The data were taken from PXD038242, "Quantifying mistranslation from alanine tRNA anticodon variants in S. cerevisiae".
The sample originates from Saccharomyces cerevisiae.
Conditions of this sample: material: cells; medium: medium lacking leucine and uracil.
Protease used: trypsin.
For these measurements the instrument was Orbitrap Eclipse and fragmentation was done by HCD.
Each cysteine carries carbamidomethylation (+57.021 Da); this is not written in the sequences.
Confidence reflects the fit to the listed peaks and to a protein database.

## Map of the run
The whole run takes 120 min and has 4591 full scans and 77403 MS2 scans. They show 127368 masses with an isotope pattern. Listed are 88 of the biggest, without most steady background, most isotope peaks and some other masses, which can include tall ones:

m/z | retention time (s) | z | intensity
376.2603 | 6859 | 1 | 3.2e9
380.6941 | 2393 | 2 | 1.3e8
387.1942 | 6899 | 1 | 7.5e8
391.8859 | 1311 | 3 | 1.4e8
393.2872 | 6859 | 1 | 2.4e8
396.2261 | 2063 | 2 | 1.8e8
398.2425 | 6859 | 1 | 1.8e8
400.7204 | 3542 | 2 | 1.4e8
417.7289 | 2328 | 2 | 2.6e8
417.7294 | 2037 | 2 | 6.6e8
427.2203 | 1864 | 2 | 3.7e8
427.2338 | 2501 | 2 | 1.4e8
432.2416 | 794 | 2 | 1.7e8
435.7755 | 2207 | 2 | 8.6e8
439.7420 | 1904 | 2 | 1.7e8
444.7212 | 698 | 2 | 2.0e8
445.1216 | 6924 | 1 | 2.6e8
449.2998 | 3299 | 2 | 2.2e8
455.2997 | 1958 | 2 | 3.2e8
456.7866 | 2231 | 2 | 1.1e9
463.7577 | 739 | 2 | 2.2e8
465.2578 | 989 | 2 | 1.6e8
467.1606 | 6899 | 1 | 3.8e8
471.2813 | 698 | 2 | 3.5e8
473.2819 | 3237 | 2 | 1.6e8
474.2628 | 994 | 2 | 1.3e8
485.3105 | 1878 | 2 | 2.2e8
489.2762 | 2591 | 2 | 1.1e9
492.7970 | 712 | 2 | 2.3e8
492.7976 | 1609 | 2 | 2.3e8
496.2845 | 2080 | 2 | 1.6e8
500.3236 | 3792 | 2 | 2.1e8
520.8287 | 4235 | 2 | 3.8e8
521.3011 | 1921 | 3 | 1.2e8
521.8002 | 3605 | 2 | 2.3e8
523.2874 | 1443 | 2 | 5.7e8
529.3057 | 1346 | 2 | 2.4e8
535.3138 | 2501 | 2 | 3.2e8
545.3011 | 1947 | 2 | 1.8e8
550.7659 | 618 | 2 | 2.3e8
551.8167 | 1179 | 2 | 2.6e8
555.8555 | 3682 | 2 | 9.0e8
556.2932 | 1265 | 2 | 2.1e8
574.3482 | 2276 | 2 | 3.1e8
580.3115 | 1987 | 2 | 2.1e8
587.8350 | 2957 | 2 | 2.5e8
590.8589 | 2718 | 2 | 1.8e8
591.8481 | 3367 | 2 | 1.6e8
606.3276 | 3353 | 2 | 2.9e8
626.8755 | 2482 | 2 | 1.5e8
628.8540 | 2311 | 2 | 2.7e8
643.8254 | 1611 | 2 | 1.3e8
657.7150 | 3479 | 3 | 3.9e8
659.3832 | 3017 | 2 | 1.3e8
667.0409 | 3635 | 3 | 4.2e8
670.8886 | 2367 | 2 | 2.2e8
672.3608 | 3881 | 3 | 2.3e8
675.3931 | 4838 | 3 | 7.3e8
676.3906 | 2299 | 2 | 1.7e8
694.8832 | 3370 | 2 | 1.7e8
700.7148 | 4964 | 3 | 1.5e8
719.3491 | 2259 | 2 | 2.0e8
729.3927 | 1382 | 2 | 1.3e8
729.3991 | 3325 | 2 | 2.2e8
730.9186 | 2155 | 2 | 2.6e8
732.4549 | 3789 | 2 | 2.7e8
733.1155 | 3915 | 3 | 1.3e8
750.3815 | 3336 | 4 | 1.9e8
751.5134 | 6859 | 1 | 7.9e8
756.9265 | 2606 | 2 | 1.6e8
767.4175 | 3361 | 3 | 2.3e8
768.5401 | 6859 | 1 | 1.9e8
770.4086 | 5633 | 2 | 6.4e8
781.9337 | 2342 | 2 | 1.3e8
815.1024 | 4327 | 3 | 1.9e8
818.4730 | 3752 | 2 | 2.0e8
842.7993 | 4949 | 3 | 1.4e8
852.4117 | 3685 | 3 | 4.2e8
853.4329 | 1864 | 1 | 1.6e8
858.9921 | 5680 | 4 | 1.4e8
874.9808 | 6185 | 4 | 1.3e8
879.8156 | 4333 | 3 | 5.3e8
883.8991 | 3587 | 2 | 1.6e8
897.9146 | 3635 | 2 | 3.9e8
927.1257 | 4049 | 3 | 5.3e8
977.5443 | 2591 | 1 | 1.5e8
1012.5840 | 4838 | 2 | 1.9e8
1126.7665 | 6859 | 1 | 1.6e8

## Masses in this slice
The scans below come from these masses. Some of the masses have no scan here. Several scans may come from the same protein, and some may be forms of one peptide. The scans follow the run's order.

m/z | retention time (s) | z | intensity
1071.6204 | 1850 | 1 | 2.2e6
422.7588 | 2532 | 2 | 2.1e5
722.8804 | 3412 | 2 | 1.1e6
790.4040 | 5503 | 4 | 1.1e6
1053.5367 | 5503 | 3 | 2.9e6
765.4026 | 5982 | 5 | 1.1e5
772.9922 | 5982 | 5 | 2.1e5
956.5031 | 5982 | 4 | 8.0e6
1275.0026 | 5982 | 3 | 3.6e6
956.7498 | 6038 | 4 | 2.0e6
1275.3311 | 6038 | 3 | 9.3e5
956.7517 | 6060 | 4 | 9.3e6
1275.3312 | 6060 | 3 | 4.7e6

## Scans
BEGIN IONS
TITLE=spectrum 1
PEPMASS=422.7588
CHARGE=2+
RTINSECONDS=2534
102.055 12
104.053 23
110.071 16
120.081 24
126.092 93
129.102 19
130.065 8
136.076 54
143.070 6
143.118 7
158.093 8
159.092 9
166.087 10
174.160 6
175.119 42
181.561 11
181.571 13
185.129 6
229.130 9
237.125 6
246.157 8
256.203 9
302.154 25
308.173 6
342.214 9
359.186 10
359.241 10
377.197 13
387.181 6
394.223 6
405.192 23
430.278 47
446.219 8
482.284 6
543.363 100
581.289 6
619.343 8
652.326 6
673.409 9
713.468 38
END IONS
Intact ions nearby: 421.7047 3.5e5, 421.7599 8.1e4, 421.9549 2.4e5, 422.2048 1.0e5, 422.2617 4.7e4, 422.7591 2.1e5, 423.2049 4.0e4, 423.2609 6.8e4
Match: MK(+42.01)LALAR
Confidence: almost certain
Alternative assignments: n/a
From: Elongation factor 3A (YEF3, P16521) (or a close relative)
Peak annotations:
543.36  y5+
126.09  imm. K(ac)-NH3
430.28  y4+
175.12  y1+
713.47  y6+
302.15  b2+
104.05  imm. M
359.24  y3+
342.21  y3-NH3+
229.13  y2-NH3+
246.16  y2+
158.09  y1-NH3+
143.12  imm. K(ac)
185.13  int LA

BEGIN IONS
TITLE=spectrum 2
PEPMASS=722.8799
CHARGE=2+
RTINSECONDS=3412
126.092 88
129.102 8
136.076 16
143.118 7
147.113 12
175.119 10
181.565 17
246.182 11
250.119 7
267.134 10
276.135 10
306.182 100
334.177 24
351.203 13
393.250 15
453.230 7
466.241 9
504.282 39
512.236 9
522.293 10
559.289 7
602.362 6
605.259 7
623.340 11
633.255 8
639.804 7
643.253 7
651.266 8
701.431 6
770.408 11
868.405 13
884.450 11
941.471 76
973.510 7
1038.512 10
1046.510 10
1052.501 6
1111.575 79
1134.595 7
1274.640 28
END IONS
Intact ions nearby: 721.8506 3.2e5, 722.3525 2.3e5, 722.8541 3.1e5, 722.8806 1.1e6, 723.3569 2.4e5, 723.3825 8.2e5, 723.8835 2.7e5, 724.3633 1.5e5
Match: K(+42.01)YK(+42.01)GNFTEFVK
Confidence: highly likely
Alternative assignments: n/a
From: Elongation factor 3A (YEF3, P16521)
Peak annotations:
306.18  a2+
126.09  imm. K(ac)-NH3
1111.58  y9+
941.47  y8+
504.28  b3+
1274.64  y10+
334.18  b2+
136.08  imm. Y
393.25  y3+
147.11  y1+
623.34  y5+
770.41  y6+
884.45  y7+
246.18  y2+
522.29  y4+
129.10  y1-H2O+
453.23  b7-H2O++
143.12  a1+
1052.50  b8+

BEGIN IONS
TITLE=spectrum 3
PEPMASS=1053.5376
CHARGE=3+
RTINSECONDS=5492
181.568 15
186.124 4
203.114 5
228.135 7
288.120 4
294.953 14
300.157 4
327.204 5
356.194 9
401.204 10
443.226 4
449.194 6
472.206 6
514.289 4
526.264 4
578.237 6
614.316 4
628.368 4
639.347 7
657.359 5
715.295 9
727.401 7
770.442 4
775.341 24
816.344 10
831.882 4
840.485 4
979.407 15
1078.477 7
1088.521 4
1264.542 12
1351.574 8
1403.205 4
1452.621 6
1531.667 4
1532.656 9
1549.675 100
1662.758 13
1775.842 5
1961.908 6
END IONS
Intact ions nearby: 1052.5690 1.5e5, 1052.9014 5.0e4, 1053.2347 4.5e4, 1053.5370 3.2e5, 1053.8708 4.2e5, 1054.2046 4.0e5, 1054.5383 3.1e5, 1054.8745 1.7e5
Match: GAGK(+42.01)STLINVLTGELLPTSGEVYTHENCR
Confidence: almost certain
Alternative assignments: n/a
From: Elongation factor 3A (YEF3, P16521) (or a close relative)
Peak annotations:
1549.68  y13+
775.34  y13++
979.41  y7+
1662.76  y14+
1264.54  y10+
401.20  int LTGE
816.34  y6+
715.30  y5+
356.19  b4+
1532.66  y13-NH3+
1351.57  y11+
228.14  int GK(+42.01)
1078.48  y8+
639.35  b7-H2O+
449.19  y3+
1452.62  y12+
578.24  y4+
472.21  int PTSGE
1961.91  y17+
1775.84  y15+
657.36  b7+
327.20  int INV
831.88  y14++
288.12  int TGE
300.16  int GEL
1088.52  y19++
770.44  b8+
1531.67  y13-H2O+
443.23  b5+
526.26  b6-H2O+

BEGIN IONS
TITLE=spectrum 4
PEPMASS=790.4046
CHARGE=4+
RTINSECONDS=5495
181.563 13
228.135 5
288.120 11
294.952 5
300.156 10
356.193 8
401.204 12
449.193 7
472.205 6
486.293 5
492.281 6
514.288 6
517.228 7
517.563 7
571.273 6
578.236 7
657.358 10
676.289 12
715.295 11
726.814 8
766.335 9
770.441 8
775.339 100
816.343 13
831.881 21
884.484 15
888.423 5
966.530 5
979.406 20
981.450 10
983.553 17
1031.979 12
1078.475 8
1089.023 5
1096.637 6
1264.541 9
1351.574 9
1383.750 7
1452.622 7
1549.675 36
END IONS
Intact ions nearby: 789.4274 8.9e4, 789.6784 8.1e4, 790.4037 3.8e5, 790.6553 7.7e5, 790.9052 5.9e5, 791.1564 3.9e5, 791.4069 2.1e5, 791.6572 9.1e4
Same neutral mass as scan 3, at another charge and at about the same time. Shared peaks include that scan's y7+, y8+, y10+, y11+, y12+, y13+, y13++ and y14++.
Match: GAGK(+42.01)STLINVLTGELLPTSGEVYTHENCR
Confidence: highly likely
Alternative assignments: (+42.01)-GAGKSTLINVLTGELLPTSGEVYTHENCR - less likely
From: Elongation factor 3A (YEF3, P16521) (or a close relative)
Peak annotations (first sequence):
775.34  y13++
1549.68  y13+
831.88  y14++
979.41  y7+
983.55  b10+
884.48  b9+
816.34  y6+
401.20  int LTGE
1031.98  y18++
676.29  y11++
288.12  int TGE
715.30  y5+
981.45  y17++
300.16  int GEL
657.36  b7+
1351.57  y11+
766.34  y13-H2O++
1264.54  y10+
726.81  y12++
770.44  b8+
1078.48  y8+
356.19  b4+
517.56  y13+++ iso1
578.24  y4+
1452.62  y12+
1383.75  b14+
517.23  y13+++
449.19  y3+
1096.64  b11+
472.21  int PTSGE
571.27  int PTSGEV
492.28  b10++
888.42  y15++
966.53  b10-NH3+
228.14  int GK(+42.01)

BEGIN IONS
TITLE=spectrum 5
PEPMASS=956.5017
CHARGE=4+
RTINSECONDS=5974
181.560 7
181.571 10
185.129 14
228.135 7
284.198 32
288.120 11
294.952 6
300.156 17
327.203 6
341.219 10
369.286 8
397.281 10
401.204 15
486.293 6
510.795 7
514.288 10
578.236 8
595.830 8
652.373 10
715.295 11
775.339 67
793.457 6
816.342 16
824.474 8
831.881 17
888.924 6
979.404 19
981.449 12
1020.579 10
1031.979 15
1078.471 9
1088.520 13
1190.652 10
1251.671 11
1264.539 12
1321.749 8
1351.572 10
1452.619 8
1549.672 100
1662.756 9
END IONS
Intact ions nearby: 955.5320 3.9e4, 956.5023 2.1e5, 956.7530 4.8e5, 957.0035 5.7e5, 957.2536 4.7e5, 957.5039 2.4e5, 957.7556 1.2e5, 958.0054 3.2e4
Compared with scan 3, the neutral mass is about 664.39 Da heavier. Shared peaks include scan 3's y10+, y11+, y12+, y13+, y13++, y14+, y14++ and y19++. Shifted by that mass: scan 3's b4+ to 1020.58 (b11+ here), b7+ to 1321.75 (b14+ here).
Match: IAVIGPNGAGK(+42.01)STLINVLTGELLPTSGEVYTHENCR
Confidence: almost certain
Alternative assignments: n/a
From: Elongation factor 3A (YEF3, P16521) (or a close relative)
Peak annotations:
1549.67  y13+
775.34  y13++
284.20  b3+
979.40  y7+
831.88  y14++
300.16  int GEL
816.34  y6+
1031.98  y18++
401.20  int LTGE
185.13  b2+
1088.52  y19++
1264.54  y10+
981.45  y17++
288.12  int TGE
715.30  y5+
1020.58  b11+
1351.57  y11+
341.22  int LIN
397.28  b4+
1190.65  b13-H2O+
652.37  b14-H2O++
1078.47  y8+
1662.76  y14+
824.47  b17++
1321.75  b14+
595.83  b13-H2O++
369.29  a4+
1452.62  y12+
578.24  y4+
510.80  b11++
228.14  int GK(+42.01)
793.46  b9+
327.20  int INV

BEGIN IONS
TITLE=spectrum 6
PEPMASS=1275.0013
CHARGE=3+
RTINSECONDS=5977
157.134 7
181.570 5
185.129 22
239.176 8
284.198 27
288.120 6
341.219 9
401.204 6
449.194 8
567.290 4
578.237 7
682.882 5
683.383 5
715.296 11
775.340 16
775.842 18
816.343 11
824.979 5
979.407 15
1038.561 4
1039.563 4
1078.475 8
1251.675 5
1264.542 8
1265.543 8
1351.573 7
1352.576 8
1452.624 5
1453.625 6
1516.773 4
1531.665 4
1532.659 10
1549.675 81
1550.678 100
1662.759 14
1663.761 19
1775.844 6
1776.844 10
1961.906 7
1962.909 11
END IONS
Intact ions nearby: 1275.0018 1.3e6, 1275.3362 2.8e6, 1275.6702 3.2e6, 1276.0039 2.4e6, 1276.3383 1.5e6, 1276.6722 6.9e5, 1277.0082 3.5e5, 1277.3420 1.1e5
The same neutral mass as scan 5, at another charge and at about the same time. Shared peaks include scan 5's y7+, y8+, y10+, y11+, y12+, y13+, y13++ and y14+.
Match: IAVIGPNGAGK(+42.01)STLINVLTGELLPTSGEVYTHENCR
Confidence: highly likely
Alternative assignments: n/a
From: Elongation factor 3A (YEF3, P16521) (or a close relative)
Peak annotations:
1550.68  y13+ iso1
1549.68  y13+
284.20  b3+
185.13  b2+
1663.76  y14+ iso1
775.84  y13++ iso1
775.34  y13++
979.41  y7+
1662.76  y14+
816.34  y6+
1962.91  y17+ iso1
715.30  y5+
1776.84  y15+ iso1
1532.66  y13-NH3+
341.22  int LIN
1078.48  y8+
1265.54  y10+ iso1
1264.54  y10+
1352.58  y11+ iso1
449.19  y3+
1351.57  y11+
157.13  a2+
1961.91  y17+
578.24  y4+
1453.63  y12+ iso1
401.20  int LTGE
1775.84  y15+
288.12  int TGE
1452.62  y12+
567.29  int PNGAGK(+42.01)
1531.67  y13-H2O+

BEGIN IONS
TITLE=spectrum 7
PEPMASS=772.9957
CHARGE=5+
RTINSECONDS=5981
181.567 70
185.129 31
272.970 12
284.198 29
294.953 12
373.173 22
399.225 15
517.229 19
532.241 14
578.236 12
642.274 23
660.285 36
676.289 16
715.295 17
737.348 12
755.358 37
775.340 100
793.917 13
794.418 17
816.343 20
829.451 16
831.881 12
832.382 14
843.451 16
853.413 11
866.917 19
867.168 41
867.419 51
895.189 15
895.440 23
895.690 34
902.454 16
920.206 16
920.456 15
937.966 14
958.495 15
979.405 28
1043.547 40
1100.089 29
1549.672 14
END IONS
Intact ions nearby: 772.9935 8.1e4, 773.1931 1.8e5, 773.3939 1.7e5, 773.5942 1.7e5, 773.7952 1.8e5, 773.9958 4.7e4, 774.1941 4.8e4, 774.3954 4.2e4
Match: IAVIGPNGAGKS(+79.97)TLINVLTGELLPTSGEVYTHENCR
Confidence: about even
Alternative assignments: IAVIGPNGAGKST(+79.97)LINVLTGELLPTSGEVYTHENCR - less likely
From: Elongation factor 3A (YEF3, P16521) (or a close relative), if the peptide is right
Peak annotations (first sequence):
775.34  y13++
1043.55  b21++
185.13  b2+
284.20  b3+
1100.09  b22++
979.41  y7+
373.17  int SGEV
816.34  y6+
517.23  y13+++
715.30  y5+
794.42  b16++ iso1
676.29  y11++
843.45  b17++
399.23  int LPTS
1549.67  y13+
832.38  y14++ iso1
793.92  b16++
831.88  y14++
578.24  y4+

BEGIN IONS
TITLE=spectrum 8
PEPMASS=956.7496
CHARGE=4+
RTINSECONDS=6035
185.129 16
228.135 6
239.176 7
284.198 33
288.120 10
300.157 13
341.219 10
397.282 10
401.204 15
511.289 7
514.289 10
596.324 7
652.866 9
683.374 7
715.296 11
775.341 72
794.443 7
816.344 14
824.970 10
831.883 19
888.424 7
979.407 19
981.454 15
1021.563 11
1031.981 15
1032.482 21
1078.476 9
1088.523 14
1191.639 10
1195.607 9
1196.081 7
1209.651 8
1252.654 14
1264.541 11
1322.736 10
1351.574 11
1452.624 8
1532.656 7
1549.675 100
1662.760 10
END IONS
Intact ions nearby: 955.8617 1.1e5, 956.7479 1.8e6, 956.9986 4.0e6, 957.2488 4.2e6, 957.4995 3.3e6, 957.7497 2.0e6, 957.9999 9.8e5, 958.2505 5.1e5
Against scan 6, this peptide measures about 0.99 Da heavier. The peaks in common include scan 6's y7+, y8+, y10+, y11+, y12+, y13+, y13++ and y14+.
Match: IAVIGPNGAGK(+43.01)STLINVLTGELLPTSGEVYTHENCR
Confidence: more likely than not
Alternative assignments: n/a
From: Elongation factor 3A (YEF3, P16521) (or a close relative), if the peptide is right
Peak annotations:
1549.68  y13+
775.34  y13++
284.20  b3+
1032.48  y18++ iso1
831.88  y14++
979.41  y7+
185.13  b2+
981.45  y17++
401.20  int LTGE
1031.98  y18++
1088.52  y19++
816.34  y6+
300.16  int GEL
1264.54  y10+
1351.57  y11+
715.30  y5+
397.28  b4+
288.12  int TGE
1322.74  b14+
1662.76  y14+
824.97  b17++
341.22  int LIN
652.87  b14-H2O++
1078.48  y8+
1452.62  y12+
1209.65  b13+
888.42  y15++
511.29  b11++
596.32  b13-H2O++
1532.66  y13-NH3+
228.14  int IN

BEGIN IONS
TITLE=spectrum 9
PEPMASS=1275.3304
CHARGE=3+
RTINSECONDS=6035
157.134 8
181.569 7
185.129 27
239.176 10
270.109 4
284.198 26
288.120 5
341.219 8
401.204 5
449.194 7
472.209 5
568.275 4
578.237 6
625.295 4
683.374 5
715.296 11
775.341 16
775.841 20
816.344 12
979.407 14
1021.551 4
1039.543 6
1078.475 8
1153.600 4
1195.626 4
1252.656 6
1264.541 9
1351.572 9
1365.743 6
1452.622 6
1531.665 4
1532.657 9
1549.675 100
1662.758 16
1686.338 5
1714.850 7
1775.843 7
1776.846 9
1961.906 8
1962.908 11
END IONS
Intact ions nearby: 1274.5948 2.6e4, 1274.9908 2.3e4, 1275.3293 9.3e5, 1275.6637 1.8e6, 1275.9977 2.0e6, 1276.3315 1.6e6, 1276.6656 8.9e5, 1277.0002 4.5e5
Match: IAVIGPNGAGK(+43.01)STLINVLTGELLPTSGEVYTHENCR
Confidence: about even
Alternative assignments: n/a
From: Elongation factor 3A (YEF3, P16521) (or a close relative), if the peptide is right
Peak annotations:
1549.68  y13+
185.13  b2+
284.20  b3+
775.84  y13++ iso1
775.34  y13++
1662.76  y14+
979.41  y7+
816.34  y6+
1962.91  y17+ iso1
715.30  y5+
1532.66  y13-NH3+
1776.85  y15+ iso1
1264.54  y10+
1351.57  y11+
157.13  a2+
1078.48  y8+
341.22  int LIN
1961.91  y17+
449.19  y3+
1775.84  y15+
578.24  y4+
1452.62  y12+
401.20  int LTGE
288.12  int TGE
1531.67  y13-H2O+
270.11  int TGE-H2O

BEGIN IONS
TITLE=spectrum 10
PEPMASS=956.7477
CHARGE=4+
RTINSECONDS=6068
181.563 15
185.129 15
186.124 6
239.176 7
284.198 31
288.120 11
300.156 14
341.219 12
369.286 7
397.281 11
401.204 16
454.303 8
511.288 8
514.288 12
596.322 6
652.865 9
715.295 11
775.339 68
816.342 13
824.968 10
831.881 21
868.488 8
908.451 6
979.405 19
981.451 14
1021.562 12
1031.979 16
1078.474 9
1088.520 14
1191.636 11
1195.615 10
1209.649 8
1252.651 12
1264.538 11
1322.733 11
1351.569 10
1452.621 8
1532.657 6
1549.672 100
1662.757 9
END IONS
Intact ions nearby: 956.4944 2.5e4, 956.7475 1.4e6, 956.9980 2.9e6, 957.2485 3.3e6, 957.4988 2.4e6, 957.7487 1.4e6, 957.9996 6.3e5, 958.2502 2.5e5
Against scan 6, this peptide measures about 0.98 Da heavier. Shared peaks include scan 6's y7+, y8+, y10+, y11+, y12+, y13+, y13++ and y14+.
Match: IAVIGPNGAGK(+43.01)STLINVLTGELLPTSGEVYTHENCR
Confidence: more likely than not
Alternative assignments: n/a
From: Elongation factor 3A (YEF3, P16521) (or a close relative), if the peptide is right
Peak annotations:
1549.67  y13+
775.34  y13++
284.20  b3+
831.88  y14++
979.41  y7+
1031.98  y18++
401.20  int LTGE
185.13  b2+
1088.52  y19++
300.16  int GEL
981.45  y17++
816.34  y6+
341.22  int LIN
1264.54  y10+
715.30  y5+
397.28  b4+
1322.73  b14+
288.12  int TGE
1351.57  y11+
824.97  b17++
1078.47  y8+
652.87  b14-H2O++
1662.76  y14+
1452.62  y12+
454.30  b5+
1209.65  b13+
511.29  b11++
369.29  a4+
1532.66  y13-NH3+
596.32  b13-H2O++

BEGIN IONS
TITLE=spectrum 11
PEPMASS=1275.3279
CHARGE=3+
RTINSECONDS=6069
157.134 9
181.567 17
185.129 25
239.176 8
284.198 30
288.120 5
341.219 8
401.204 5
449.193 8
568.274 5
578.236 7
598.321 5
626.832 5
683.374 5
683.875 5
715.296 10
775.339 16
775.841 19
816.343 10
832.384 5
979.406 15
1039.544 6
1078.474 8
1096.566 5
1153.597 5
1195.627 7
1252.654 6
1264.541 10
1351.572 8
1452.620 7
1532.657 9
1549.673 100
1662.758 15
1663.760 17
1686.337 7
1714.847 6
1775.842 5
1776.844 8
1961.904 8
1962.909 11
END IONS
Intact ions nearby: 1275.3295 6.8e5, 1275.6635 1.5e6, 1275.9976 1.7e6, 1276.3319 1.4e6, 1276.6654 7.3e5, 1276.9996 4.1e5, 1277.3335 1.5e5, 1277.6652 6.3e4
Match: IAVIGPNGAGK(+43.01)STLINVLTGELLPTSGEVYTHENCR
Confidence: about even
Alternative assignments: n/a
From: Elongation factor 3A (YEF3, P16521) (or a close relative), if the peptide is right
Peak annotations:
1549.67  y13+
284.20  b3+
185.13  b2+
775.84  y13++ iso1
1663.76  y14+ iso1
775.34  y13++
979.41  y7+
1662.76  y14+
1962.91  y17+ iso1
816.34  y6+
715.30  y5+
1264.54  y10+
1532.66  y13-NH3+
157.13  a2+
1776.84  y15+ iso1
341.22  int LIN
1351.57  y11+
1961.90  y17+
1078.47  y8+
449.19  y3+
578.24  y4+
1452.62  y12+
401.20  int LTGE
1775.84  y15+
288.12  int TGE

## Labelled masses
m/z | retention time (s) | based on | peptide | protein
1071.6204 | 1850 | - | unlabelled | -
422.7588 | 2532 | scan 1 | MK(+42.01)LALAR | YEF3 (or a close relative)
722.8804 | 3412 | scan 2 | K(+42.01)YK(+42.01)GNFTEFVK | YEF3
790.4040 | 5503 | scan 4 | GAGK(+42.01)STLINVLTGELLPTSGEVYTHENCR (site uncertain) | YEF3 (or a close relative)
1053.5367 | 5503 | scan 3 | GAGK(+42.01)STLINVLTGELLPTSGEVYTHENCR | YEF3 (or a close relative)
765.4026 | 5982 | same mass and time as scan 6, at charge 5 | IAVIGPNGAGK(+42.01)STLINVLTGELLPTSGEVYTHENCR | YEF3 (or a close relative)
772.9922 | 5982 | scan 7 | IAVIGPNGAGKS(+79.97)TLINVLTGELLPTSGEVYTHENCR (only a guess) | YEF3 (or a close relative), if the peptide is right
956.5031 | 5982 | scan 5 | IAVIGPNGAGK(+42.01)STLINVLTGELLPTSGEVYTHENCR | YEF3 (or a close relative)
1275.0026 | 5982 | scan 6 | IAVIGPNGAGK(+42.01)STLINVLTGELLPTSGEVYTHENCR | YEF3 (or a close relative)
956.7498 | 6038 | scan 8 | IAVIGPNGAGK(+43.01)STLINVLTGELLPTSGEVYTHENCR (uncertain) | YEF3 (or a close relative), if the peptide is right
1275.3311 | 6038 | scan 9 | IAVIGPNGAGK(+43.01)STLINVLTGELLPTSGEVYTHENCR (only a guess) | YEF3 (or a close relative), if the peptide is right
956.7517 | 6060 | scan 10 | IAVIGPNGAGK(+43.01)STLINVLTGELLPTSGEVYTHENCR (uncertain) | YEF3 (or a close relative), if the peptide is right
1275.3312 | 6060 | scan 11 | IAVIGPNGAGK(+43.01)STLINVLTGELLPTSGEVYTHENCR (only a guess) | YEF3 (or a close relative), if the peptide is right

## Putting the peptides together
- Scans 1, 2, 3, 4, 5 and 6: 4 peptides of Elongation factor 3A (YEF3, P16521). These scans cover residues 550-556, 620-630 and 697-732 of its 1044 residues. 3 of the peptides could also come from a close relative. Scans 7, 8, 9, 10 and 11 may belong here too.